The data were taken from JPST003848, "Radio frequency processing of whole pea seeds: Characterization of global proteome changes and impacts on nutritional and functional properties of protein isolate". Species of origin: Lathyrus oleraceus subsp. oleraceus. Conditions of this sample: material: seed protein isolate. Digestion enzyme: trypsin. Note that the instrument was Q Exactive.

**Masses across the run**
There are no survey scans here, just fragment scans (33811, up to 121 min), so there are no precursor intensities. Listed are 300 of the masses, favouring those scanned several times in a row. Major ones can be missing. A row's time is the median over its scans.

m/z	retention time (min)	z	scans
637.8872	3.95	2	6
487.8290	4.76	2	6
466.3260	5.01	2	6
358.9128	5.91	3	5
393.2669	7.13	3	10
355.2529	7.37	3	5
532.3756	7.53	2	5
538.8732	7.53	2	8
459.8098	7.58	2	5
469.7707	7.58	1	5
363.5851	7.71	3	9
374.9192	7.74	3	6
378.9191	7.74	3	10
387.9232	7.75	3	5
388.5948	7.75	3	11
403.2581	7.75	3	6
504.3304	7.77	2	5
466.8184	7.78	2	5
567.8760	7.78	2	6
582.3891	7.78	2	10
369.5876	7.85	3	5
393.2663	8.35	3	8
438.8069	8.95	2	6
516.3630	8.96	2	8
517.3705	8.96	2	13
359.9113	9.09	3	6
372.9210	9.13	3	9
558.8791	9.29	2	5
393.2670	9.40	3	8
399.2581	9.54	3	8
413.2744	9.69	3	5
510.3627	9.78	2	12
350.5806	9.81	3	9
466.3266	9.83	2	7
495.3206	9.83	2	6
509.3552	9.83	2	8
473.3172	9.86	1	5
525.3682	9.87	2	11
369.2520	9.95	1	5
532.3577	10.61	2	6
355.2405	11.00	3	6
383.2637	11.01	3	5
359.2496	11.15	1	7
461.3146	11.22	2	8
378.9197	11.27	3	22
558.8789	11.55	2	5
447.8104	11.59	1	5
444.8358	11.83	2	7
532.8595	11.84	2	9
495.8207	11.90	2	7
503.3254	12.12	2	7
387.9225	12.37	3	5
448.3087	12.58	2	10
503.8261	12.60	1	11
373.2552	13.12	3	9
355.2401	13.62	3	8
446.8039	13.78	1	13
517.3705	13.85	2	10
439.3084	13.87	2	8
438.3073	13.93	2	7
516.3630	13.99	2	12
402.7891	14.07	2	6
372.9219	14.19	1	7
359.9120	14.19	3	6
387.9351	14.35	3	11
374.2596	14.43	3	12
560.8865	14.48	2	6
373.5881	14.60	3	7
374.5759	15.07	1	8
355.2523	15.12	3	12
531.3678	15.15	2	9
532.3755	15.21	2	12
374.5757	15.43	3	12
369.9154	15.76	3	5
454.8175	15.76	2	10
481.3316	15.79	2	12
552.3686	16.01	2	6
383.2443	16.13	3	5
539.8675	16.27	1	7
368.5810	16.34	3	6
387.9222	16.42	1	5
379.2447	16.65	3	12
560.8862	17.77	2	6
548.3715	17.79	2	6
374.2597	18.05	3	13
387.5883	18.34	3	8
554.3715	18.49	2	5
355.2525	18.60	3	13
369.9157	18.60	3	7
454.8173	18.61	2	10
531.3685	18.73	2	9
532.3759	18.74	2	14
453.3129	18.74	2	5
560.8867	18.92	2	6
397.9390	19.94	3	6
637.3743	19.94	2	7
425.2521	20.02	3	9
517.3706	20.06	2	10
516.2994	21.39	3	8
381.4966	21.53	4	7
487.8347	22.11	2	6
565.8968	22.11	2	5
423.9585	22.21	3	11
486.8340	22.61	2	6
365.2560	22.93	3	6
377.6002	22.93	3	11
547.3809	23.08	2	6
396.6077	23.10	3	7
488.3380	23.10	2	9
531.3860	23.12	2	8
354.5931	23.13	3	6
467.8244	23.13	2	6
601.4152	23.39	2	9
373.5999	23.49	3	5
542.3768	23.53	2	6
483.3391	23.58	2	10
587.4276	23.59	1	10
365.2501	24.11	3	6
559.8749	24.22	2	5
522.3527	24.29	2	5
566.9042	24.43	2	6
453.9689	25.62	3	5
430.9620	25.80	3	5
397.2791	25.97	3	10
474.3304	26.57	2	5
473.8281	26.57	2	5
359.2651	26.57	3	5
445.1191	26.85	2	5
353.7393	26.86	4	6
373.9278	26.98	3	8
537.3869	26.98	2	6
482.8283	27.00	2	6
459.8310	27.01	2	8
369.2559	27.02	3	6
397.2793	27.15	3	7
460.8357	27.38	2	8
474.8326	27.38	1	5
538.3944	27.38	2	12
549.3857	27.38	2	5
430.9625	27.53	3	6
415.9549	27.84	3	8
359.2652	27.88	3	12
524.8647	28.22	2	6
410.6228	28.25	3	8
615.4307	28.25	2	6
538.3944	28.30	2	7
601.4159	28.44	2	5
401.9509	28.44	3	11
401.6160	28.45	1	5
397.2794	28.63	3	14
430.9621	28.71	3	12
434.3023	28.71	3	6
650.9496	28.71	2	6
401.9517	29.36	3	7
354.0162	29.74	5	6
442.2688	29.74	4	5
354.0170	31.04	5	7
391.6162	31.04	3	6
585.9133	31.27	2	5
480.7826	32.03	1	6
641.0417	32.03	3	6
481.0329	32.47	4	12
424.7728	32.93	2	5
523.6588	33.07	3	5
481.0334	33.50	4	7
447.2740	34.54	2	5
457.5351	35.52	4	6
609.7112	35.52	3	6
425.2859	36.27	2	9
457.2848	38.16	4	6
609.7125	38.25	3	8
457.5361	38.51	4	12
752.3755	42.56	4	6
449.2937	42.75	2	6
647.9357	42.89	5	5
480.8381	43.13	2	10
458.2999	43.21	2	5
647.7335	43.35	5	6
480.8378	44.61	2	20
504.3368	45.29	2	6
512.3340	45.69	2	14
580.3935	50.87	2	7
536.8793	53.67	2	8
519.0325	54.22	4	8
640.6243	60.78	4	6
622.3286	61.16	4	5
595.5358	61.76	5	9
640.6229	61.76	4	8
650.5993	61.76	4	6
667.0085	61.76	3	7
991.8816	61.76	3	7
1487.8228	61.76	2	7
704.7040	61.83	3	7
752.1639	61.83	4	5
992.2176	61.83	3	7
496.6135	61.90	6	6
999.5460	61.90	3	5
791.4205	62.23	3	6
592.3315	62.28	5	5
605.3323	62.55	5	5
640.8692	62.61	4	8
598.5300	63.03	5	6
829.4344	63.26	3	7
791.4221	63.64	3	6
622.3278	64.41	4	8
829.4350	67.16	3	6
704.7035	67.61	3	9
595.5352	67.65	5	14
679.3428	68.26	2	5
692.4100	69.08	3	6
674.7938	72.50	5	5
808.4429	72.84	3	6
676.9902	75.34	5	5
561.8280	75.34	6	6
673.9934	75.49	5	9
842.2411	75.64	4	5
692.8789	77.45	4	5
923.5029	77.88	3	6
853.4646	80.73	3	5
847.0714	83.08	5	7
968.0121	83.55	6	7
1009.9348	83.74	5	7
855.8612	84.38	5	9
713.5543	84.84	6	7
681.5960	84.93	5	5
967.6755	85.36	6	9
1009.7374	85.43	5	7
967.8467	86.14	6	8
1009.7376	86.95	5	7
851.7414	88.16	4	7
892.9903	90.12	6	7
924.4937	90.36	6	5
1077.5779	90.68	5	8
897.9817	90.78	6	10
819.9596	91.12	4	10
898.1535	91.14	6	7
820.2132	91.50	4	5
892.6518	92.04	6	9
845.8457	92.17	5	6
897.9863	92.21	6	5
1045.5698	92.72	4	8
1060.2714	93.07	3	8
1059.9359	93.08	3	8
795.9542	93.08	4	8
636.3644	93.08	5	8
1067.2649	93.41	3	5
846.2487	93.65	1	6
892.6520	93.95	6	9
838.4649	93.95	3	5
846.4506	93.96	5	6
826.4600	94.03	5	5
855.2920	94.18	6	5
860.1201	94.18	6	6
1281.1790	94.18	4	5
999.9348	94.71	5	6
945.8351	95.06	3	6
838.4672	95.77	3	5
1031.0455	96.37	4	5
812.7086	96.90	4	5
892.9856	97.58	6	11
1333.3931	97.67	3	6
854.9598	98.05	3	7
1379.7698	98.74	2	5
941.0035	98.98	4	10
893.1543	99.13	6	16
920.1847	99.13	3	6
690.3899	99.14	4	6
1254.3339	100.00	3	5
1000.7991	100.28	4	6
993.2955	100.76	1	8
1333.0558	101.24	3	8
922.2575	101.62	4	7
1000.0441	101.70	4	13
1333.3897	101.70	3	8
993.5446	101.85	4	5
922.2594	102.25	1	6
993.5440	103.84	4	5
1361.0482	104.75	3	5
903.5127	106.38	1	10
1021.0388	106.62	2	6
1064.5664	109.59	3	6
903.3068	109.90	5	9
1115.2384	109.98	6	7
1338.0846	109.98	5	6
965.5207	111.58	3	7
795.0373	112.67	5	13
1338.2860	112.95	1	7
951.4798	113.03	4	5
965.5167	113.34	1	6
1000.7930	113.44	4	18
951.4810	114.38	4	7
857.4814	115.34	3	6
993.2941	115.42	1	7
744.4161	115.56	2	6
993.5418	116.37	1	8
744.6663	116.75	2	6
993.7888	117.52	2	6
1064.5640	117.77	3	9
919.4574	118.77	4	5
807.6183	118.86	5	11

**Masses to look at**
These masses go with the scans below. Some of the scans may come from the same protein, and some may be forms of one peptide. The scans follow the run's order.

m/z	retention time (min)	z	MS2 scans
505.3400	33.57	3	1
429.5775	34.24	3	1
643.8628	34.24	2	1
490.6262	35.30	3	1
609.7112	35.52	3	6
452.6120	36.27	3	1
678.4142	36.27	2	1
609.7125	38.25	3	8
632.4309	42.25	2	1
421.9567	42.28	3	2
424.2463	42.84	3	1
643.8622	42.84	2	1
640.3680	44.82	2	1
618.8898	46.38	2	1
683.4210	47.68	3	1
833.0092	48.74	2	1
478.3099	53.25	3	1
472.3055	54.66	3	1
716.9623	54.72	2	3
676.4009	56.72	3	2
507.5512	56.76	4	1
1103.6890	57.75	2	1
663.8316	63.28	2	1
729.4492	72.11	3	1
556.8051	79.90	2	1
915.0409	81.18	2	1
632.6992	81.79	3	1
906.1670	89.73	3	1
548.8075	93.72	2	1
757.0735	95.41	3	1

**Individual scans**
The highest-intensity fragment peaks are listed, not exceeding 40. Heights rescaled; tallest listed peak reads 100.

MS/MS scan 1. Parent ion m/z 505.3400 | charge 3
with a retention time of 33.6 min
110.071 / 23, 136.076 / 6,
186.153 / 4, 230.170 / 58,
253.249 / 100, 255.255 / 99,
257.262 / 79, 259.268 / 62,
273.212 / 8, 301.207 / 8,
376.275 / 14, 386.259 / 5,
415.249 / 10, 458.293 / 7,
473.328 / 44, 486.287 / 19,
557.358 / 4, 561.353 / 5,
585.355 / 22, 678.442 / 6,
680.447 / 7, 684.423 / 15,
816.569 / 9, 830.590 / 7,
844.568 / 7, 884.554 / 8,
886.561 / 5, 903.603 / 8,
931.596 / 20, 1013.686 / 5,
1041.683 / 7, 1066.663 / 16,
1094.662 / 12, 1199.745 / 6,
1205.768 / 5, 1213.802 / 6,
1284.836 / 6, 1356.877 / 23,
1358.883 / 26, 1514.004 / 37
Ions assigned: {"y1": 376.275, "y2": 473.328, "y3": 830.590, "b3": 585.355, "b4": 684.423, "b5": 1041.683, "b6-NH3^2": 561.353, "a3": 557.358, "a5": 1013.686, "precursor": 1514.004, "whole tag": 230.170}
Sequence: [Acetyl]-GQK[TMT6plex]VK[TMT6plex]PK[TMT6plex], 0.65
Source protein: DUF7745 domain-containing protein (KIW84_032655, A0A9D4XVG6), if the peptide is right

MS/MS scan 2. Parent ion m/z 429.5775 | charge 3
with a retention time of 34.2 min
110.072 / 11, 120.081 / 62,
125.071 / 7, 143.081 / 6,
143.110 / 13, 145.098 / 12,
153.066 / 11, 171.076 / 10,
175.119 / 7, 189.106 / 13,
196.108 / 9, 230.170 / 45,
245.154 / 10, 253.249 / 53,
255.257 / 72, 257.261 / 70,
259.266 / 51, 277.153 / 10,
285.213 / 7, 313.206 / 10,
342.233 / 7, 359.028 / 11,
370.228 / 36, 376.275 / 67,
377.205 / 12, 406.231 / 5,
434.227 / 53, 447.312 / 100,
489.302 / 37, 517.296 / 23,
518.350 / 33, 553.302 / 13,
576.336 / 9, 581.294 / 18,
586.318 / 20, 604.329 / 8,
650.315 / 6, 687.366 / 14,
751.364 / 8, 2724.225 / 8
Ions assigned: {"y1": 376.275, "y2": 447.312, "y3": 518.350, "b1": 377.205, "b2": 434.227, "b3": 581.294, "b2-CH4SO": 370.228, "b3-CH4SO": 517.296, "b4-CH4SO": 604.329, "b4-H2O": 650.315, "b5-H2O": 751.364, "a2": 406.231, "a3": 553.302, "immonium F": 120.081, "whole tag": 230.170}
Sequence: [TMT6plex]-M[Oxidation]GFSTAAK[TMT6plex], 0.99
Source protein: Cupin type-1 domain-containing protein (KIW84_024656, A0A9D5BCZ9)

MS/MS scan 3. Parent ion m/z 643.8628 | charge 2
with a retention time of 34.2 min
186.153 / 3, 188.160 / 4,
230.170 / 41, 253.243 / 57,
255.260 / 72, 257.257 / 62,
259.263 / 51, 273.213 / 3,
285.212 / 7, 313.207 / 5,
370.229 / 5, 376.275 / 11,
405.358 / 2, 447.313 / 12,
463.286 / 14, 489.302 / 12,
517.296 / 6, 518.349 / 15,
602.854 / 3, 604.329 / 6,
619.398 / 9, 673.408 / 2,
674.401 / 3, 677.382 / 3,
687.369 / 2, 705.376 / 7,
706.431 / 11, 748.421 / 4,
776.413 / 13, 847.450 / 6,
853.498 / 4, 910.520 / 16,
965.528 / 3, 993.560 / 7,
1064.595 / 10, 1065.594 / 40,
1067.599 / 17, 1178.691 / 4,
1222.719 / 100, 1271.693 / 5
The same neutral mass as scan 2, at another charge and at about the same time. The peaks in common include scan 2's y1, y2 and y3.
Ions assigned: {"y1": 376.275, "y2": 447.313, "y3": 518.349, "y4": 619.398, "y5": 706.431, "y6": 853.498, "y7": 910.520, "b2-CH4SO": 370.229, "b3-CH4SO": 517.296, "b4-CH4SO": 604.329, "b5-CH4SO": 705.376, "b6-CH4SO": 776.413, "b7-CH4SO": 847.450, "whole tag": 230.170}
Sequence: [TMT6plex]-M[Oxidation]GFSTAAK[TMT6plex], 0.90
Source protein: Cupin type-1 domain-containing protein (KIW84_024656, A0A9D5BCZ9)

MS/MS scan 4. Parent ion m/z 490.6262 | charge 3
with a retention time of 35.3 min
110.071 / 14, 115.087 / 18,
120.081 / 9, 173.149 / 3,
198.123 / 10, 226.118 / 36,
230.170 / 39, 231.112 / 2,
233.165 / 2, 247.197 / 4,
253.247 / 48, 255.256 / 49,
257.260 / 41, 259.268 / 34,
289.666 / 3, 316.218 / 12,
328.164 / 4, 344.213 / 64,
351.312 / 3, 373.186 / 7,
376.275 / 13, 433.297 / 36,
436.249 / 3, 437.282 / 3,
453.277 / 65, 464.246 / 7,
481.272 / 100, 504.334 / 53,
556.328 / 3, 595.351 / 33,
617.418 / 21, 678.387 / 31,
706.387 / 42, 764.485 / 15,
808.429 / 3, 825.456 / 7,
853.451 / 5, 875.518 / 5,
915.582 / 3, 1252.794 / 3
Ions assigned: {"y1": 376.275, "y2": 433.297, "y3": 504.334, "y4": 617.418, "y5": 764.485, "b1": 344.213, "b2": 481.272, "b3^2": 289.666, "b4": 706.387, "b5": 853.451, "y6-NH3": 875.518, "b2-NH3": 464.246, "a1": 316.218, "a2": 453.277, "a4": 678.387, "a5": 825.456, "internal PQ-CO": 198.123, "internal PQ": 226.118, "internal PQF": 373.186, "immonium H": 110.071, "immonium F": 120.081, "whole tag": 230.170}
Sequence: [TMT6plex]-NHPQFLAGK[TMT6plex], 0.99
Source protein: Cupin type-1 domain-containing protein (KIW84_024656, A0A9D5BCZ9)

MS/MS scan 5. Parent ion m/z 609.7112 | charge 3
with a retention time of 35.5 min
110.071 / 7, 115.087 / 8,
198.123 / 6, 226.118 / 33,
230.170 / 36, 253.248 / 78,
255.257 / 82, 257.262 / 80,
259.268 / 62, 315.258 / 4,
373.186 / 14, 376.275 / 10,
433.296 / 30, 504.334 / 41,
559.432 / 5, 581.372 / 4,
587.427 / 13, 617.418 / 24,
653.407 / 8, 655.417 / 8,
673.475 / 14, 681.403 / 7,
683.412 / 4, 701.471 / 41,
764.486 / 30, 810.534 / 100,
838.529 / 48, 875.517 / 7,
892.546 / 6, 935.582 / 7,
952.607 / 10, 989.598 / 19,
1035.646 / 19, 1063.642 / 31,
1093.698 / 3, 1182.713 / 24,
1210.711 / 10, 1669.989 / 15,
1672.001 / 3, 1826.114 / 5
Compared with scan 4, the neutral mass is about 357.26 Da heavier. The peaks in common include that scan's y1, y2, y3, y4 and y5. Shifted by that mass: scan 4's b1 to 701.471 (b2 here), b2 to 838.529 (b3 here), b4 to 1063.642 (b5 here), b5 to 1210.711 (b6 here).
Ions assigned: {"y1": 376.275, "y2": 433.296, "y3": 504.334, "y4": 617.418, "y5": 764.486, "y6": 892.546, "y7": 989.598, "b1": 587.427, "b2": 701.471, "b3": 838.529, "b4": 935.582, "b5": 1063.642, "b6": 1210.711, "y6-NH3": 875.517, "a1": 559.432, "a2": 673.475, "a3": 810.534, "a5": 1035.646, "a6": 1182.713, "internal PQ-CO": 198.123, "internal PQ": 226.118, "internal PQF": 373.186, "immonium H": 110.071, "whole tag": 230.170}
Sequence: [TMT6plex]-K[TMT6plex]NHPQFLAGK[TMT6plex], 0.99
Source protein: Cupin type-1 domain-containing protein (KIW84_024656, A0A9D5BCZ9)

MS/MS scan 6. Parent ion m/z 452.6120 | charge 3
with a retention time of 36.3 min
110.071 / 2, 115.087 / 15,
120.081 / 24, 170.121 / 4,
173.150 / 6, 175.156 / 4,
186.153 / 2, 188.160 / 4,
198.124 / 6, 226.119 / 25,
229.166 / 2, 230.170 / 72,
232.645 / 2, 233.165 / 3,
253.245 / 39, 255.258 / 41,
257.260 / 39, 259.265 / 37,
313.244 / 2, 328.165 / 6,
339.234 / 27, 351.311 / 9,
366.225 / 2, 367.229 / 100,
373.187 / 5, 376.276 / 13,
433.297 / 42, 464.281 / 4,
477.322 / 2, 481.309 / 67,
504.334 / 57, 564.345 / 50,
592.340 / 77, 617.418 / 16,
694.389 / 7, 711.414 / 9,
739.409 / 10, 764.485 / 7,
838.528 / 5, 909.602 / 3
Compared with scan 4, this peptide measures about 114.04 Da lighter. Recurring here: scan 4's y1, y2, y3, y4 and y5. Shifted by that mass, divided by the ion's charge: scan 4's b2 to 367.229 (b1 here), b3^2 to 232.645 (b2^2 here), b4 to 592.340 (b3 here), b5 to 739.409 (b4 here).
Ions assigned: {"y1": 376.276, "y2": 433.297, "y3": 504.334, "y4": 617.418, "y5": 764.485, "b1": 367.229, "b2": 464.281, "b2^2": 232.645, "b3": 592.340, "b4": 739.409, "a1": 339.234, "a3": 564.345, "a4": 711.414, "internal PQ-CO": 198.124, "internal PQ": 226.119, "internal PQF": 373.187, "immonium H": 110.071, "immonium F": 120.081, "whole tag": 230.170}
Sequence: [TMT6plex]-HPQFLAGK[TMT6plex], 0.99
Source protein: Cupin type-1 domain-containing protein (KIW84_024656, A0A9D5BCZ9)

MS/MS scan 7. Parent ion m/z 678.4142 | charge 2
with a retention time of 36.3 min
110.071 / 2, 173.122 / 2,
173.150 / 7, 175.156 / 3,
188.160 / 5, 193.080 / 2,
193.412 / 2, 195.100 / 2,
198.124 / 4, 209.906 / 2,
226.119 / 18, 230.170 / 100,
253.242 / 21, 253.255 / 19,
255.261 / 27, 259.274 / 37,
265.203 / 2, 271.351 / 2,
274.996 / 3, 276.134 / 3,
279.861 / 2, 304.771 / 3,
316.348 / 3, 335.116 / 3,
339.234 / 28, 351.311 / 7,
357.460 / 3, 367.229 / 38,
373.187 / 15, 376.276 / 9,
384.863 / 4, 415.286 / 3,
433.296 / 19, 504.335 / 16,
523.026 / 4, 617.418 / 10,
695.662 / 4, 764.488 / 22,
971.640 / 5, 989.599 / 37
The same neutral mass as scan 6, in a different charge state and at about the same time. Shared peaks include scan 6's b1, y1, y2, y3, y4 and y5.
Ions assigned: {"y1": 376.276, "y2": 433.296, "y3": 504.335, "y4": 617.418, "y5": 764.488, "y7": 989.599, "b1": 367.229, "y2-H2O": 415.286, "a1": 339.234, "internal PQF": 373.187, "immonium H": 110.071, "whole tag": 230.170}
Sequence: [TMT6plex]-HPQFLAGK[TMT6plex], 0.99
Source protein: Cupin type-1 domain-containing protein (KIW84_024656, A0A9D5BCZ9)

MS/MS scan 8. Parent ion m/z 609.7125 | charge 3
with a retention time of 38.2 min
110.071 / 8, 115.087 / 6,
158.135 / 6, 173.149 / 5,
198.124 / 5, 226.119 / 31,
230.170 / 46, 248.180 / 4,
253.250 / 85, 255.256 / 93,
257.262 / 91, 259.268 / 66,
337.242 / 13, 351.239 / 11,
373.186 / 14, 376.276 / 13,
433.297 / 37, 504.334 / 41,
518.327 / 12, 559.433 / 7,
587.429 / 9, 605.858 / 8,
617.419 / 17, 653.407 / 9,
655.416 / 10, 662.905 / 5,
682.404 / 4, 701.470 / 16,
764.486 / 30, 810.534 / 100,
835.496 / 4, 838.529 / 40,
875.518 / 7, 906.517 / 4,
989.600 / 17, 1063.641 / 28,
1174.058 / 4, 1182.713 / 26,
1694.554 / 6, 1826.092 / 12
The same precursor as scan 5, but 3 min later. Recurring here: that scan's b3, b5, y1, y2, y3, y4, y5 and y7.
Ions assigned: {"y1": 376.276, "y2": 433.297, "y3": 504.334, "y4": 617.419, "y5": 764.486, "y7": 989.600, "b1": 587.429, "b2": 701.470, "b2^2": 351.239, "b3": 838.529, "b5": 1063.641, "b6^2": 605.858, "y6-NH3": 875.518, "a1": 559.433, "a3": 810.534, "internal PQ-CO": 198.124, "internal PQ": 226.119, "internal PQF": 373.186, "immonium H": 110.071, "whole tag": 230.170}
Sequence: [TMT6plex]-K[TMT6plex]NHPQFLAGK[TMT6plex], 0.99
Source protein: Cupin type-1 domain-containing protein (KIW84_024656, A0A9D5BCZ9)

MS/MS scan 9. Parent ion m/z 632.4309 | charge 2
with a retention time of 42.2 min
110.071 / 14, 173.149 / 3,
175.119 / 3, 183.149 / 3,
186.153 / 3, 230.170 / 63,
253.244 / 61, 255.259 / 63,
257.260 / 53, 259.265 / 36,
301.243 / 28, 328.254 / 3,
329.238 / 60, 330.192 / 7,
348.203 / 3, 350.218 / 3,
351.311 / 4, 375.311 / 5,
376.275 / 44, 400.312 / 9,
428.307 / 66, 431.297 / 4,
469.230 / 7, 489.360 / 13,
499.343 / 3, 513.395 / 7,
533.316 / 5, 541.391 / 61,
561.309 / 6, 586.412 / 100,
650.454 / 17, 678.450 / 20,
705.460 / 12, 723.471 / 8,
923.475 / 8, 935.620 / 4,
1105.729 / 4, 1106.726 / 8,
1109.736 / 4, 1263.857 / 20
Ions assigned: {"y1": 376.275, "y2": 489.360, "y3": 586.412, "y4": 723.471, "y6": 935.620, "b1": 329.238, "b2": 428.307, "b3": 541.391, "b4": 678.450, "y4-H2O": 705.460, "a1": 301.243, "a2": 400.312, "a3": 513.395, "a4": 650.454, "precursor": 1263.857, "internal LHP": 348.203, "internal VLH": 350.218, "immonium H": 110.071, "whole tag": 230.170}
Sequence: [TMT6plex]-VVLHPIK[TMT6plex], 0.99
Source protein: Ferritin-1, chloroplastic (P19975)

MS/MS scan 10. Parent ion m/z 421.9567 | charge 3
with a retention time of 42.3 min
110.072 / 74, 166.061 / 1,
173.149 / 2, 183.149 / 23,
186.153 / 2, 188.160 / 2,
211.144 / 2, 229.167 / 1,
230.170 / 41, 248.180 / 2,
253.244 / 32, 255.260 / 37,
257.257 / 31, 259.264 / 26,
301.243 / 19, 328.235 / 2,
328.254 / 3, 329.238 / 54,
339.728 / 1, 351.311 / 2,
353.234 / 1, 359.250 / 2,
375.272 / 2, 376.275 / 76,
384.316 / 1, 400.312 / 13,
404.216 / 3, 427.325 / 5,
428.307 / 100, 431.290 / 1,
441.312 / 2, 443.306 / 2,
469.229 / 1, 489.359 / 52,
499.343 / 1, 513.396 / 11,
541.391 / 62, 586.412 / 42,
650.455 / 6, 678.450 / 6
The same neutral mass as scan 9, at another charge and at about the same time. The peaks in common include that scan's b1, b2, b3, b4, y1, y2 and y3.
Ions assigned: {"y1": 376.275, "y2": 489.359, "y3": 586.412, "b1": 329.238, "b2": 428.307, "b3": 541.391, "b4": 678.450, "b4^2": 339.728, "y1-NH3": 359.250, "a1": 301.243, "a2": 400.312, "a3": 513.396, "a4": 650.455, "internal PI-CO": 183.149, "internal PI": 211.144, "immonium H": 110.072, "whole tag": 230.170}
Sequence: [TMT6plex]-VVLHPIK[TMT6plex], 0.99
Source protein: Ferritin-1, chloroplastic (P19975)

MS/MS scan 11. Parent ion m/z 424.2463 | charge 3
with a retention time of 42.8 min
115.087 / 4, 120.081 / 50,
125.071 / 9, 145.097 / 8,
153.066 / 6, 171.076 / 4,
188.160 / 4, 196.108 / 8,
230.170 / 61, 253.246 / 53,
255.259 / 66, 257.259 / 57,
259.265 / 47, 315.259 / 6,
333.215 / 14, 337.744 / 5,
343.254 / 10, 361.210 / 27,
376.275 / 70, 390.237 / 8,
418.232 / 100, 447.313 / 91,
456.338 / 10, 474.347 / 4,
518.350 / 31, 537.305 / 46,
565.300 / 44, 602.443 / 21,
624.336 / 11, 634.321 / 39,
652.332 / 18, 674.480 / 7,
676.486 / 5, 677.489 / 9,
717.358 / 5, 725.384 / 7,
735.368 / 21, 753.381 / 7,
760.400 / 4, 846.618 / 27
Against scan 2, this peptide measures about 15.99 Da lighter. Shared peaks include that scan's y1, y2 and y3. Moved by the same mass: scan 2's b1 to 361.210, b2 to 418.232, b3 to 565.300.
Ions assigned: {"y1": 376.275, "y2": 447.313, "y3": 518.350, "b1": 361.210, "b2": 418.232, "b3": 565.300, "b4": 652.332, "b5": 753.381, "b4-H2O": 634.321, "b5-H2O": 735.368, "a1": 333.215, "a2": 390.237, "a3": 537.305, "a4": 624.336, "a5": 725.384, "immonium F": 120.081, "whole tag": 230.170}
Sequence: [TMT6plex]-MGFSTAAK[TMT6plex], 0.99
Source protein: Cupin type-1 domain-containing protein (KIW84_024656, A0A9D5BCZ9)

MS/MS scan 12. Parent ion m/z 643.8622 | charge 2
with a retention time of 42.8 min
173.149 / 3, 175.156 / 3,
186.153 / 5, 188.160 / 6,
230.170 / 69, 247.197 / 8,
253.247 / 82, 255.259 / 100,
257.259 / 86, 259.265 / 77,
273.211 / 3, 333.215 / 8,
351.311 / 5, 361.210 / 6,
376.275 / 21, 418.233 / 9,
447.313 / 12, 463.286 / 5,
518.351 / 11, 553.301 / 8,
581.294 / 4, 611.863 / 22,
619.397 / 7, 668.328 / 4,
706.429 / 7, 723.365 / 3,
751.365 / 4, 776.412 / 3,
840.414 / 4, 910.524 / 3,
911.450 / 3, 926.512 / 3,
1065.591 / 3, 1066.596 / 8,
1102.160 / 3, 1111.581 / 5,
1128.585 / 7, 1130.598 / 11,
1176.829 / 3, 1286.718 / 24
The same neutral mass as scan 2, at another charge, but 9 min later. Recurring here: scan 2's b3, y1, y2 and y3.
Ions assigned: {"y1": 376.275, "y2": 447.313, "y3": 518.351, "y4": 619.397, "y5": 706.429, "y7": 910.524, "b3": 581.294, "b4": 668.328, "b6": 840.414, "b7": 911.450, "b5-H2O": 751.365, "b6-CH4SO": 776.412, "a3": 553.301, "precursor-CH4SO^2": 611.863, "precursor": 1286.718, "whole tag": 230.170}
Sequence: [TMT6plex]-M[Oxidation]GFSTAAK[TMT6plex], 0.90
Source protein: Cupin type-1 domain-containing protein (KIW84_024656, A0A9D5BCZ9)

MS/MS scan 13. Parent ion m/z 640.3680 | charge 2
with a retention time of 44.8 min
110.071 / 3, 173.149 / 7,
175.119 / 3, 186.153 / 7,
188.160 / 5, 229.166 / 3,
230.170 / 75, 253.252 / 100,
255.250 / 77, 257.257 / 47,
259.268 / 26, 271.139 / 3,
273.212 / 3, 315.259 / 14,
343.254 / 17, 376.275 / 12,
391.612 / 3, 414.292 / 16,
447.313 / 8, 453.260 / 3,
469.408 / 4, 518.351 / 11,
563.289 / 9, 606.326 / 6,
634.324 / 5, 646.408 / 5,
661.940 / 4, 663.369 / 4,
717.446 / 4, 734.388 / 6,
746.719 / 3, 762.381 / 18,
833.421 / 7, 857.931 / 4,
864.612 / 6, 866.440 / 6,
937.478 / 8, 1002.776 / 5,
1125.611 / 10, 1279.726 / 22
Ions assigned: {"y1": 376.275, "y2": 447.313, "y3": 518.351, "y4": 646.408, "y5": 717.446, "y6": 866.440, "y7": 937.478, "b1": 343.254, "b2": 414.292, "b3": 563.289, "b4": 634.324, "b5": 762.381, "b6": 833.421, "a1": 315.259, "a4": 606.326, "a5": 734.388, "precursor": 1279.726, "internal AQA": 271.139, "whole tag": 230.170}
Sequence: [+229.1629]-IAC[+45.9877]AQAAK[+229.1629], 0.90
Source protein: phenylalanine--tRNA ligase (KIW84_074277, A0A9D4VRW7)

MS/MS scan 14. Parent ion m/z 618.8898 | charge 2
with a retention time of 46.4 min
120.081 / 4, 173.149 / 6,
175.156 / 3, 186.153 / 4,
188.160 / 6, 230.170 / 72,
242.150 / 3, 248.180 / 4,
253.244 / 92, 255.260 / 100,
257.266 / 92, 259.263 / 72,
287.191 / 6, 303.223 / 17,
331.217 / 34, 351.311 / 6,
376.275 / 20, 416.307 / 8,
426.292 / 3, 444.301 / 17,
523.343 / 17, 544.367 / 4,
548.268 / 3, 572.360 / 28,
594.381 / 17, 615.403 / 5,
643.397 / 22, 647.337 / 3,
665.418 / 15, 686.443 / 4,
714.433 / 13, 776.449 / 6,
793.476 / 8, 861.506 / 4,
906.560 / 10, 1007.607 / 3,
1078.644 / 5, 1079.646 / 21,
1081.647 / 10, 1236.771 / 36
Ions assigned: {"y1": 376.275, "y2": 523.343, "y3": 594.381, "y4": 665.418, "y5": 793.476, "y6": 906.560, "b1": 331.217, "b2": 444.301, "b3": 572.360, "b4": 643.397, "b5": 714.433, "b6": 861.506, "y5-NH3": 776.449, "b2-H2O": 426.292, "a1": 303.223, "a2": 416.307, "a3": 544.367, "a4": 615.403, "a5": 686.443, "precursor": 1236.771, "immonium F": 120.081, "whole tag": 230.170}
Sequence: [TMT6plex]-TIQAAFK[TMT6plex], 0.99
Source protein: Cupin type-1 domain-containing protein (KIW84_024656, A0A9D5BCZ9)

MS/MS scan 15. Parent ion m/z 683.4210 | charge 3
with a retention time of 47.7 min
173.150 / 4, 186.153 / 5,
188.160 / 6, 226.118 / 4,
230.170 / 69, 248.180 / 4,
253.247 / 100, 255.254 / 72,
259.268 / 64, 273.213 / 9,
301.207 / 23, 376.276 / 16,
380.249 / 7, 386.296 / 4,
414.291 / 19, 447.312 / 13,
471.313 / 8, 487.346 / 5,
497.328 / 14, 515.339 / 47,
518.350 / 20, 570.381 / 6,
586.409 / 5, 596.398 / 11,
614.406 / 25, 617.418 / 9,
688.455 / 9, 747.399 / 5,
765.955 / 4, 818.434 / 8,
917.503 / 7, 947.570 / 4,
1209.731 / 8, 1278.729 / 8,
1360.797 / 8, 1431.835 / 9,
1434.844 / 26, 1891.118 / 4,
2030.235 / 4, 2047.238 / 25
Ions assigned: none
Sequence: unknown

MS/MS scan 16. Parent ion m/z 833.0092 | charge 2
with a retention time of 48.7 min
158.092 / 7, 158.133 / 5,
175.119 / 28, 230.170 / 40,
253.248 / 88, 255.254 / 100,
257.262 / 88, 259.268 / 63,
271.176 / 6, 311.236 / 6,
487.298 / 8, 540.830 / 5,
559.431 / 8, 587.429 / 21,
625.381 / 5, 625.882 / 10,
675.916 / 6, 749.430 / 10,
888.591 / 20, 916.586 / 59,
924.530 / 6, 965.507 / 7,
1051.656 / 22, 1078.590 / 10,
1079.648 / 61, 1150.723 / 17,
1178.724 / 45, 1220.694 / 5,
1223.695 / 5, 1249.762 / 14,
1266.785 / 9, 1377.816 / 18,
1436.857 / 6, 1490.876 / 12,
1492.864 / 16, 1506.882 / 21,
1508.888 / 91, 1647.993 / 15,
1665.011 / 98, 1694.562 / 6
Ions assigned: {"y1": 175.119, "y4": 487.298, "y6": 749.430, "y8": 965.507, "y9": 1078.590, "b1": 587.429, "b4": 916.586, "b5": 1079.648, "b6": 1178.724, "b7": 1249.762, "b7^2": 625.381, "b8": 1377.816, "y1-NH3": 158.092, "y2-NH3": 271.176, "a1": 559.431, "a4": 888.591, "a5": 1051.656, "a6": 1150.723, "precursor": 1665.011, "whole tag": 230.170}
Sequence: [TMT6plex]-K[TMT6plex]ISEYVAQLR, 0.99
Source protein: Ferritin-1, chloroplastic (P19975)

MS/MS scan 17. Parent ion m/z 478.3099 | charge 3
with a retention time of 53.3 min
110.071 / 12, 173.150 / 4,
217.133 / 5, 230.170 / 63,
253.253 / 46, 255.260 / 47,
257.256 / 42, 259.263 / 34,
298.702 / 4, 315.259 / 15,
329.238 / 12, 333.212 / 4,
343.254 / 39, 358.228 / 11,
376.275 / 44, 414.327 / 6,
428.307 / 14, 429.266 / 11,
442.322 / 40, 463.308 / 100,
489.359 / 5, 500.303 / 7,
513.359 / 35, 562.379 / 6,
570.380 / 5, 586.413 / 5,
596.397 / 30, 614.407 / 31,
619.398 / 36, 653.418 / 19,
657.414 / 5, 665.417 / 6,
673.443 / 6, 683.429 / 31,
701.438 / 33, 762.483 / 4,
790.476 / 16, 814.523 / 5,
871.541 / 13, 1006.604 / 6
Ions assigned: {"y1": 376.275, "y2": 463.308, "y3": 562.379, "y4": 619.398, "b1": 343.254, "b2": 442.322, "b3": 513.359, "b4": 614.407, "b5": 701.438, "b6": 814.523, "b7": 871.541, "y5-NH3^2": 358.228, "b4-H2O": 596.397, "b5-H2O": 683.429, "a1": 315.259, "a2": 414.327, "a4": 586.413, "a5": 673.443, "whole tag": 230.170}
Sequence: [TMT6plex]-IVATSLGVSK[TMT6plex], 0.99
Source protein: Cupin type-1 domain-containing protein (KIW84_024656, A0A9D5BCZ9)

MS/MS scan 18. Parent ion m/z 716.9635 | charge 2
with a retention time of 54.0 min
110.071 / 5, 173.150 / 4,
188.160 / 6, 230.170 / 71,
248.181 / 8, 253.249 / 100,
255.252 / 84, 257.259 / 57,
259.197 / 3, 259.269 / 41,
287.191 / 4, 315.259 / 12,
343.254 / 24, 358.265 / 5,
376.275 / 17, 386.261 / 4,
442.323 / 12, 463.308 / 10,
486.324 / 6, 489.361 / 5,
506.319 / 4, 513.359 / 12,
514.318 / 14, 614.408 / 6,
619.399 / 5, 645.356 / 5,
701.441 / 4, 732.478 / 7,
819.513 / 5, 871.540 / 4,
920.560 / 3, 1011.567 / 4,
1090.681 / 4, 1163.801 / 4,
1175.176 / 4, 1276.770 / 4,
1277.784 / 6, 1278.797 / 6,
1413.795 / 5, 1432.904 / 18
Same neutral mass as scan 17, in a different charge state. Shared peaks include that scan's b2, b3, b4, b5, b7, y1, y2 and y4.
Ions assigned: {"y1": 376.275, "y2": 463.308, "y4": 619.399, "y5": 732.478, "y6": 819.513, "y7": 920.560, "b1": 343.254, "b2": 442.323, "b3": 513.359, "b4": 614.408, "b5": 701.441, "b7": 871.540, "y1-H2O": 358.265, "a1": 315.259, "precursor": 1432.904, "whole tag": 230.170}
Sequence: [TMT6plex]-IVATSLGVSK[TMT6plex], 0.99
Source protein: Cupin type-1 domain-containing protein (KIW84_024656, A0A9D5BCZ9)

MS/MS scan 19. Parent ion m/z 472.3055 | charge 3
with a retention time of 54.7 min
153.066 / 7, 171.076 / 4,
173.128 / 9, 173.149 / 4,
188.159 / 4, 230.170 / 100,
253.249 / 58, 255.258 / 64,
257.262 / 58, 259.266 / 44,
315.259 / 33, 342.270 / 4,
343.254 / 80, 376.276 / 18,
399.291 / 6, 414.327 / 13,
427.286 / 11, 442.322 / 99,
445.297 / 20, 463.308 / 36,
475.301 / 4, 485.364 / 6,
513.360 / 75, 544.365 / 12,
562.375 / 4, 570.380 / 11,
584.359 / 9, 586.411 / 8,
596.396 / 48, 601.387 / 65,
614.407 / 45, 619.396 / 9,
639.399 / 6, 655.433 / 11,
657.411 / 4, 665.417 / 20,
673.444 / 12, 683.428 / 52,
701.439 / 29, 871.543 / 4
Ions assigned: none
Sequence: not identified

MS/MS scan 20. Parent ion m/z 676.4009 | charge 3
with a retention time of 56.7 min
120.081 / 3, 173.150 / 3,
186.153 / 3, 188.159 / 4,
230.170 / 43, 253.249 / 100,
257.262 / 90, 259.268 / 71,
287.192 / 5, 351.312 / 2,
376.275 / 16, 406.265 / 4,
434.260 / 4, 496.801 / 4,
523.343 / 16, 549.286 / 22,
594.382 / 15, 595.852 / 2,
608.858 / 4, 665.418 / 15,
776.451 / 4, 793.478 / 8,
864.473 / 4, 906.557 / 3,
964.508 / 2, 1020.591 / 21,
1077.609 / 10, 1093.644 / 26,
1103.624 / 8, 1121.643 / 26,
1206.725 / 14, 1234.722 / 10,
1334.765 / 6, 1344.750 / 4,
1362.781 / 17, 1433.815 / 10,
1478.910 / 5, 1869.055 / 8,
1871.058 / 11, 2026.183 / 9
Relative to scan 14, this peptide measures about 790.42 Da heavier. Shared peaks include that scan's y1, y2, y3, y4 and y5. Moved by the same mass: that scan's b1 to 1121.643 (b6 here), b2 to 1234.722 (b7 here), b3 to 1362.781 (b8 here), b4 to 1433.815 (b9 here).
Ions assigned: {"y1": 376.275, "y2": 523.343, "y3": 594.382, "y4": 665.418, "y5": 793.478, "y9": 1478.910, "b1": 287.192, "b2": 434.260, "b3": 549.286, "b5": 1020.591, "b6": 1121.643, "b7": 1234.722, "b8": 1362.781, "b9": 1433.815, "y5-NH3": 776.451, "b6-H2O": 1103.624, "b7-H2O^2": 608.858, "a2": 406.265, "a6": 1093.644, "a7": 1206.725, "immonium F": 120.081, "whole tag": 230.170}
Sequence: [TMT6plex]-GFDK[TMT6plex]NTIQAAFK[TMT6plex], 0.98
Source protein: Cupin type-1 domain-containing protein (KIW84_024656, A0A9D5BCZ9)

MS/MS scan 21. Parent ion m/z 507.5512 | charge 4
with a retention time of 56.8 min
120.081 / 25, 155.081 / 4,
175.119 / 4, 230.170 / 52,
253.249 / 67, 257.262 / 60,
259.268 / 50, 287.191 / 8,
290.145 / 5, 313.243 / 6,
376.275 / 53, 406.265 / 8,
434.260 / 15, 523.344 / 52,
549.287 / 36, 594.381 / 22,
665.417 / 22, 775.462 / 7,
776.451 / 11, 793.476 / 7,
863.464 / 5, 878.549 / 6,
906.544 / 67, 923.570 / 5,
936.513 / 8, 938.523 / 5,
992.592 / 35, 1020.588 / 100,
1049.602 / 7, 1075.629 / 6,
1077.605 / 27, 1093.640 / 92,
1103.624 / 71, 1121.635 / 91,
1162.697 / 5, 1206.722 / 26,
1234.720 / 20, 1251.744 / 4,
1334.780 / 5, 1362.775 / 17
The same neutral mass as scan 20, at another charge and at about the same time. The peaks in common include that scan's b6, b7, b8, y1, y2, y3, y4 and y5.
Ions assigned: {"y1": 376.275, "y2": 523.344, "y3": 594.381, "y4": 665.417, "y5": 793.476, "b1": 287.191, "b2": 434.260, "b3": 549.287, "b4": 906.544, "b5": 1020.588, "b6": 1121.635, "b7": 1234.720, "b8": 1362.775, "y5-NH3": 776.451, "b6-H2O": 1103.624, "a2": 406.265, "a4": 878.549, "a5": 992.592, "a6": 1093.640, "a7": 1206.722, "a8": 1334.780, "immonium F": 120.081, "whole tag": 230.170}
Sequence: [TMT6plex]-GFDK[TMT6plex]NTIQAAFK[TMT6plex], 0.99
Source protein: Cupin type-1 domain-containing protein (KIW84_024656, A0A9D5BCZ9)

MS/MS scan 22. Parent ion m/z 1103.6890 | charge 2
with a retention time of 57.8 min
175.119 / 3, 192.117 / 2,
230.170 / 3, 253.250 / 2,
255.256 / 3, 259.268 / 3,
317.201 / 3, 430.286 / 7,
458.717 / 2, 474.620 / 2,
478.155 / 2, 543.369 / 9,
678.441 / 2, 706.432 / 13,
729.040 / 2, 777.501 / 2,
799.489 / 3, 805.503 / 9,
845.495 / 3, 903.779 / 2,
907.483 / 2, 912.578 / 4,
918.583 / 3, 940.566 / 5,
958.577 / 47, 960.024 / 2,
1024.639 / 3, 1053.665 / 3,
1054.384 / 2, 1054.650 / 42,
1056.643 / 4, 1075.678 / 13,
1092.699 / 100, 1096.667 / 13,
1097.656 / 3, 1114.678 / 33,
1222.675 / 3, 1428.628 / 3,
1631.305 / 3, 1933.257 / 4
Ions assigned: {"y1": 175.119, "y4": 430.286, "y5": 543.369, "whole tag": 230.170}
Sequence: [TMT6plex]-LHK[TMT6plex]LLGNRWSLIAAR, 0.25

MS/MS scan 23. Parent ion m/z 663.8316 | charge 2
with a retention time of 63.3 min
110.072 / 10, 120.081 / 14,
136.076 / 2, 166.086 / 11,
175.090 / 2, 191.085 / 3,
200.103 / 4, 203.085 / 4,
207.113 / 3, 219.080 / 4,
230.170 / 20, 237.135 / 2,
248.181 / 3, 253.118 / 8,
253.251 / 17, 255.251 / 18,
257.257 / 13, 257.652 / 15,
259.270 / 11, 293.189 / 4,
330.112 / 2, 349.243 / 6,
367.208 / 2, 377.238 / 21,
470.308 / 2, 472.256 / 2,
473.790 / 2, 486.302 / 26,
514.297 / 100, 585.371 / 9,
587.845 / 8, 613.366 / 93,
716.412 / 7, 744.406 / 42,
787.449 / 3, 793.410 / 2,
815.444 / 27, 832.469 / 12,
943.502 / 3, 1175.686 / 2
Ions assigned: {"y1": 166.086, "y2": 253.118, "b1": 377.238, "b2": 514.297, "b3": 613.366, "b4": 744.406, "b5": 815.444, "b6": 943.502, "b6^2": 472.256, "a1": 349.243, "a2": 486.302, "a3": 585.371, "a4": 716.412, "a5": 787.449, "internal MA-CO": 175.090, "internal MS-CO": 191.085, "internal AQ": 200.103, "internal MA": 203.085, "internal MS": 219.080, "internal HV": 237.135, "immonium H": 110.072, "immonium F": 120.081, "whole tag": 230.170}
Sequence: [TMT6plex]-FHVMAQMSF, 0.99
Source protein: Cupin type-1 domain-containing protein (KIW84_024656, A0A9D5BCZ9)

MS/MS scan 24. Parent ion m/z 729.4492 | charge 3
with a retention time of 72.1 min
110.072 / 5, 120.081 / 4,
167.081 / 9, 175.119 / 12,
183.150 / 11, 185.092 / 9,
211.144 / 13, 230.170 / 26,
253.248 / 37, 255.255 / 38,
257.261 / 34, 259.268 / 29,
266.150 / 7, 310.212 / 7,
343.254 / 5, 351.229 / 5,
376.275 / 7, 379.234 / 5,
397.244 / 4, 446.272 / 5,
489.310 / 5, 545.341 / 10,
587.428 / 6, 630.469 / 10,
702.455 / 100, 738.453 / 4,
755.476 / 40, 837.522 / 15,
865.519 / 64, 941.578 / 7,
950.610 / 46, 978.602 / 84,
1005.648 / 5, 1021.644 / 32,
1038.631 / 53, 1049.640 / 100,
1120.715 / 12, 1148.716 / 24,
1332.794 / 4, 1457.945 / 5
Ions assigned: {"y1": 175.119, "y4": 446.272, "y5": 545.341, "y7": 755.476, "y9": 941.578, "y10": 1038.631, "b1": 587.428, "b2": 702.455, "b3": 865.519, "b4": 978.602, "b5": 1049.640, "b6": 1148.716, "b8": 1332.794, "y7-NH3": 738.453, "a3": 837.522, "a4": 950.610, "a5": 1021.644, "a6": 1120.715, "internal PS-H2O": 167.081, "internal PL-CO": 183.150, "internal PS": 185.092, "internal PL": 211.144, "internal VPL": 310.212, "internal SVPL": 397.244, "whole tag": 230.170}
Sequence: [TMT6plex]-K[TMT6plex]DYLAVPSVPLVSLAR, 0.99
Source protein: Ferritin-1, chloroplastic (P19975)

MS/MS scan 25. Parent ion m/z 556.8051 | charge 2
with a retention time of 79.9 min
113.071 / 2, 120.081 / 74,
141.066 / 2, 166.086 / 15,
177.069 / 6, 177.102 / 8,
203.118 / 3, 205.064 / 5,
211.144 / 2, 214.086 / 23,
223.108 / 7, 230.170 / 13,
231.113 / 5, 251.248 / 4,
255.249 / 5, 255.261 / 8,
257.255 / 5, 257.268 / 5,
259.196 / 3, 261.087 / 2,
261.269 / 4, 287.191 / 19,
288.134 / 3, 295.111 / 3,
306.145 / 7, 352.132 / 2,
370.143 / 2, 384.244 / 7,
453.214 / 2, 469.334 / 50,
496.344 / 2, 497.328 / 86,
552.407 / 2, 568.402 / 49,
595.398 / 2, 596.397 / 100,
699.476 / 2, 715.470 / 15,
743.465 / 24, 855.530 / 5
Ions assigned: {"y1": 166.086, "y2": 223.108, "y3": 370.143, "b1": 287.191, "b2": 384.244, "b3": 497.328, "b4": 596.397, "b5": 743.465, "y3-CH4SO": 306.145, "y3-H2O": 352.132, "y4-CH4SO": 453.214, "a1": 259.196, "a3": 469.334, "a4": 568.402, "a5": 715.470, "internal M[Oxidation]G-CO": 177.069, "internal M[Oxidation]G": 205.064, "internal PL": 211.144, "internal FM[Oxidation]": 295.111, "immonium F": 120.081, "whole tag": 230.170}
Sequence: [TMT6plex]-GPLVFM[Oxidation]GF, 0.99
Source protein: Cupin type-1 domain-containing protein (KIW84_024656, A0A9D5BCZ9)

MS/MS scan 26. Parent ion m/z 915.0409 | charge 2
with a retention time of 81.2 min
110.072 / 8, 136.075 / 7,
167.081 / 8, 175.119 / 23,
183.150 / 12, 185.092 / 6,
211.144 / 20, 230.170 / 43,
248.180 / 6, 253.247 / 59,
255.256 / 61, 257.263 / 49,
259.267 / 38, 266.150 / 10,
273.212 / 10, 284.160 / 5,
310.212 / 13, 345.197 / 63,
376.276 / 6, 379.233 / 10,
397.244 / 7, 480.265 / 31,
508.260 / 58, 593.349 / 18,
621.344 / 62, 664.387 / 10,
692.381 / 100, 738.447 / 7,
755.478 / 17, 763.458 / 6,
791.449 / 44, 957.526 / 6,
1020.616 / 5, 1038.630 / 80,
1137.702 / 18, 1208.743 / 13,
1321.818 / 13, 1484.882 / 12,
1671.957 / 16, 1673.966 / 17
Against scan 24, the neutral mass is about 357.26 Da lighter. The peaks in common include that scan's y1, y7 and y10. Moved by the same mass: that scan's b2 to 345.197 (b1 here), b3 to 508.260 (b2 here), b4 to 621.344 (b3 here), b5 to 692.381 (b4 here), b6 to 791.449 (b5 here).
Ions assigned: {"y1": 175.119, "y7": 755.478, "y10": 1038.630, "y11": 1137.702, "y12": 1208.743, "y13": 1321.818, "y14": 1484.882, "b1": 345.197, "b2": 508.260, "b3": 621.344, "b4": 692.381, "b5": 791.449, "y7-NH3": 738.447, "y10-H2O": 1020.616, "b7-H2O": 957.526, "a2": 480.265, "a3": 593.349, "a4": 664.387, "a5": 763.458, "internal PS-H2O": 167.081, "internal PL-CO": 183.150, "internal PS": 185.092, "internal PL": 211.144, "internal VPS-H2O": 266.150, "internal VPS": 284.160, "internal VPL": 310.212, "internal SVPL": 397.244, "immonium Y": 136.075, "whole tag": 230.170}
Sequence: [TMT6plex]-DYLAVPSVPLVSLAR, 0.99
Source protein: Ferritin-1, chloroplastic (P19975)

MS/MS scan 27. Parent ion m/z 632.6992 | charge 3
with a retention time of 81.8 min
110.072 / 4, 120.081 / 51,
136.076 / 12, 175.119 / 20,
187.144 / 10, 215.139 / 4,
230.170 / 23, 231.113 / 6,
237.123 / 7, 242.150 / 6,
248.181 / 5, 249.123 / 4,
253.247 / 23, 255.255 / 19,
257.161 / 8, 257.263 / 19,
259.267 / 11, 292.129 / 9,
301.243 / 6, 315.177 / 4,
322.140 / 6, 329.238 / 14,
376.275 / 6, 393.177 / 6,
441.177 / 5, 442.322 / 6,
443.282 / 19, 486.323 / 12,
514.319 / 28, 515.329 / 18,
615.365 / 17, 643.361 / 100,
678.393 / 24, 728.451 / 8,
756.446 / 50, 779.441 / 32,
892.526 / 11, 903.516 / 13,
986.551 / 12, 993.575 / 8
Ions assigned: {"y1": 175.119, "y5": 515.329, "y6": 678.393, "y7": 779.441, "y8": 892.526, "y9": 993.575, "b1": 329.238, "b2": 443.282, "b3": 514.319, "b4": 643.361, "b5": 756.446, "b6": 903.516, "y2-NH3": 257.161, "b7-H2O": 986.551, "a1": 301.243, "a3": 486.323, "a4": 615.365, "a5": 728.451, "internal TL-CO": 187.144, "internal TL": 215.139, "internal FT-H2O": 231.113, "internal GAI": 242.150, "internal FT": 249.123, "internal YGA": 292.129, "internal TYG": 322.140, "internal TYGA": 393.177, "immonium F": 120.081, "immonium Y": 136.076, "whole tag": 230.170}
Sequence: [TMT6plex]-VNAELFTLTYGAIVR, 0.99
Source protein: Trafficking protein particle complex subunit (KIW84_073584, A0A9D4ZWW4)

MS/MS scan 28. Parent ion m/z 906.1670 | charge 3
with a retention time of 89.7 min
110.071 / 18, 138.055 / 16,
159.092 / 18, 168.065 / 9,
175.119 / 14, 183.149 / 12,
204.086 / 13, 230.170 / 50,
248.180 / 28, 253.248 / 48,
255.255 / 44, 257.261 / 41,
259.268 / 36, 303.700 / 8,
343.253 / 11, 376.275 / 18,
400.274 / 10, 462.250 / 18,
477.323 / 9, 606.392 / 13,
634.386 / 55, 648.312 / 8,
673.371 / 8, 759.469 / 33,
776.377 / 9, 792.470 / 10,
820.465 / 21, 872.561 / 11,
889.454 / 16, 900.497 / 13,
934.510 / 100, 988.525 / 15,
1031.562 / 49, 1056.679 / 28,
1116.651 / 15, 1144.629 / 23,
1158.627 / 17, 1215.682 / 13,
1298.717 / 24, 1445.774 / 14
Ions assigned: {"y1": 175.119, "y4": 462.250, "y6": 648.312, "y7": 776.377, "y8": 889.454, "y9": 988.525, "y11": 1158.627, "b1": 343.253, "b2": 400.274, "b4": 634.386, "b5": 820.465, "b6": 934.510, "b7": 1031.562, "b9": 1215.682, "b11": 1445.774, "b10-H2O": 1298.717, "a4": 606.392, "a5": 792.470, "precursor-NH3^3": 900.497, "immonium H": 110.071, "immonium W": 159.092, "whole tag": 230.170}
Sequence: [TMT6plex]-LGPHWNPLATEIAVVLQGEGMVR, 0.99
Source protein: Cupin type-1 domain-containing protein (KIW84_024656, A0A9D5BCZ9)

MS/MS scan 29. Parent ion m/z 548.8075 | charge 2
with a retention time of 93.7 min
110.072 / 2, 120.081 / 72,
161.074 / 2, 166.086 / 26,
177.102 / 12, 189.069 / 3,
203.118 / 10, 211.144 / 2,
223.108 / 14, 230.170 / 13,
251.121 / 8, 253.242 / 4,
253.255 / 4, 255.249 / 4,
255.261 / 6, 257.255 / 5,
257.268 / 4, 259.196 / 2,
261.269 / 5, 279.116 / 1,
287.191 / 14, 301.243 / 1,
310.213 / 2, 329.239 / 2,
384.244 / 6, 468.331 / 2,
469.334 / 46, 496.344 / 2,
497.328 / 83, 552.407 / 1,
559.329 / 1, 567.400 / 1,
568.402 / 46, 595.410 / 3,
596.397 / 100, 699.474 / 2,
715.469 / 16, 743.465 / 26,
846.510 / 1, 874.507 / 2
Compared with scan 25, the neutral mass is about 16.00 Da lighter. Shared peaks include that scan's b1, b2, b3, b4, b5, y1 and y2.
Ions assigned: {"y1": 166.086, "y2": 223.108, "b1": 287.191, "b2": 384.244, "b3": 497.328, "b4": 596.397, "b5": 743.465, "b6": 874.507, "a1": 259.196, "a3": 469.334, "a4": 568.402, "a5": 715.469, "a6": 846.510, "internal MG-CO": 161.074, "internal MG": 189.069, "internal PL": 211.144, "internal FM-CO": 251.121, "internal FM": 279.116, "internal PLV": 310.213, "immonium F": 120.081, "whole tag": 230.170}
Sequence: [TMT6plex]-GPLVFMGF, 0.99
Source protein: Cupin type-1 domain-containing protein (KIW84_024656, A0A9D5BCZ9)

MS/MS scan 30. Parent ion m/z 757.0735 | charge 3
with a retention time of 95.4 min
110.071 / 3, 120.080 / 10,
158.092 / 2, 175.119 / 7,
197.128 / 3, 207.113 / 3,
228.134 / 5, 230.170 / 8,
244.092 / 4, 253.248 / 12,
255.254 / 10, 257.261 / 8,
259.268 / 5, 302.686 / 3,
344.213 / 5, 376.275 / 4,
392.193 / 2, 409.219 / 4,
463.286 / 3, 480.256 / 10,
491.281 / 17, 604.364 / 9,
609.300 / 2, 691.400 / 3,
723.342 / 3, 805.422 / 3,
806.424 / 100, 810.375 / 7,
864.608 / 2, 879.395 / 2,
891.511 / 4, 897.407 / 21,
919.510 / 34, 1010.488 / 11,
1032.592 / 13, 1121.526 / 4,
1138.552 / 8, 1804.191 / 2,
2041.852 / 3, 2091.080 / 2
Ions assigned: {"y1": 175.119, "y3": 409.219, "y4": 480.256, "y5": 609.300, "y6": 723.342, "y7": 810.375, "y8": 897.407, "y9": 1010.488, "y10": 1138.552, "b1": 344.213, "b2": 491.281, "b3": 604.364, "b4": 691.400, "b5": 806.424, "b6": 919.510, "b7": 1032.592, "y1-NH3": 158.092, "y3-NH3": 392.193, "y8-H2O": 879.395, "y10-NH3": 1121.526, "a2": 463.286, "a6": 891.511, "internal VQ": 228.134, "internal NE": 244.092, "immonium F": 120.080, "whole tag": 230.170}
Sequence: [TMT6plex]-NFISDIIVQLSSNEASFR, 0.99
Source protein: Exportin-1 (KIW84_073852, A0A9D4VSI0)

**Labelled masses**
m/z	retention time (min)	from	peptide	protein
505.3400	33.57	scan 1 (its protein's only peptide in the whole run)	[Acetyl]-GQK[TMT6plex]VK[TMT6plex]PK[TMT6plex] (uncertain)	DUF7745 domain-containing protein (A0A9D4XVG6), if the peptide is right (rests on one peptide)
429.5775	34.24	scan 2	[TMT6plex]-M[Oxidation]GFSTAAK[TMT6plex]	Cupin type-1 domain-containing protein (A0A9D5BCZ9)
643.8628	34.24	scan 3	[TMT6plex]-M[Oxidation]GFSTAAK[TMT6plex]	Cupin type-1 domain-containing protein (A0A9D5BCZ9)
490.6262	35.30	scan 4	[TMT6plex]-NHPQFLAGK[TMT6plex]	Cupin type-1 domain-containing protein (A0A9D5BCZ9)
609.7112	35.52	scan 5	[TMT6plex]-K[TMT6plex]NHPQFLAGK[TMT6plex]	Cupin type-1 domain-containing protein (A0A9D5BCZ9)
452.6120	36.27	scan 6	[TMT6plex]-HPQFLAGK[TMT6plex]	Cupin type-1 domain-containing protein (A0A9D5BCZ9)
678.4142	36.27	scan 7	[TMT6plex]-HPQFLAGK[TMT6plex]	Cupin type-1 domain-containing protein (A0A9D5BCZ9)
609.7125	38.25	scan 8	[TMT6plex]-K[TMT6plex]NHPQFLAGK[TMT6plex]	Cupin type-1 domain-containing protein (A0A9D5BCZ9)
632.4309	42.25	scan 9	[TMT6plex]-VVLHPIK[TMT6plex]	Ferritin-1, chloroplastic (P19975)
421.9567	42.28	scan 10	[TMT6plex]-VVLHPIK[TMT6plex]	Ferritin-1, chloroplastic (P19975)
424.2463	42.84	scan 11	[TMT6plex]-MGFSTAAK[TMT6plex]	Cupin type-1 domain-containing protein (A0A9D5BCZ9)
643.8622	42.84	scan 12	[TMT6plex]-M[Oxidation]GFSTAAK[TMT6plex]	Cupin type-1 domain-containing protein (A0A9D5BCZ9)
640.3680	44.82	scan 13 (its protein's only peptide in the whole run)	[+229.1629]-IAC[+45.9877]AQAAK[+229.1629]	phenylalanine--tRNA ligase (A0A9D4VRW7) (rests on one peptide)
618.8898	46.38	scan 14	[TMT6plex]-TIQAAFK[TMT6plex]	Cupin type-1 domain-containing protein (A0A9D5BCZ9)
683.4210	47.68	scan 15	unknown	-
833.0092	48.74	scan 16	[TMT6plex]-K[TMT6plex]ISEYVAQLR	Ferritin-1, chloroplastic (P19975)
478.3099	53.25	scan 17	[TMT6plex]-IVATSLGVSK[TMT6plex]	Cupin type-1 domain-containing protein (A0A9D5BCZ9)
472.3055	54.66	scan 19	unknown	-
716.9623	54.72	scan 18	[TMT6plex]-IVATSLGVSK[TMT6plex]	Cupin type-1 domain-containing protein (A0A9D5BCZ9)
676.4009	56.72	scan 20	[TMT6plex]-GFDK[TMT6plex]NTIQAAFK[TMT6plex]	Cupin type-1 domain-containing protein (A0A9D5BCZ9)
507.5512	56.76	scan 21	[TMT6plex]-GFDK[TMT6plex]NTIQAAFK[TMT6plex]	Cupin type-1 domain-containing protein (A0A9D5BCZ9)
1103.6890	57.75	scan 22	[TMT6plex]-LHK[TMT6plex]LLGNRWSLIAAR (only a guess)	-
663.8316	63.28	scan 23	[TMT6plex]-FHVMAQMSF	Cupin type-1 domain-containing protein (A0A9D5BCZ9)
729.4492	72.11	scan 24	[TMT6plex]-K[TMT6plex]DYLAVPSVPLVSLAR	Ferritin-1, chloroplastic (P19975)
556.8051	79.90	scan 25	[TMT6plex]-GPLVFM[Oxidation]GF	Cupin type-1 domain-containing protein (A0A9D5BCZ9)
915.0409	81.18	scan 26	[TMT6plex]-DYLAVPSVPLVSLAR	Ferritin-1, chloroplastic (P19975)
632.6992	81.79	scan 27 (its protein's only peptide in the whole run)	[TMT6plex]-VNAELFTLTYGAIVR	Trafficking protein particle complex subunit (A0A9D4ZWW4) (rests on one peptide)
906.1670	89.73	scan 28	[TMT6plex]-LGPHWNPLATEIAVVLQGEGMVR	Cupin type-1 domain-containing protein (A0A9D5BCZ9)
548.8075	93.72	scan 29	[TMT6plex]-GPLVFMGF	Cupin type-1 domain-containing protein (A0A9D5BCZ9)
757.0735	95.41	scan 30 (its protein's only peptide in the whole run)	[TMT6plex]-NFISDIIVQLSSNEASFR	Exportin-1 (A0A9D4VSI0) (rests on one peptide)

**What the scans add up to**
- Scans 2, 3, 4, 5, 6, 7, 8, 11, 12, 14, 17, 18, 20, 21, 23, 25, 28 and 29: 10 peptides of Cupin type-1 domain-containing protein (KIW84_024656, A0A9D5BCZ9). These scans cover residues 180-191, 290-312, 341-349, 352-374 and 385-394 of its 822 residues.
- Scans 9, 10, 16, 24 and 26: 4 peptides of Ferritin-1, chloroplastic (P19975). These scans cover residues 65-80, 151-157 and 222-231 of its 253 residues.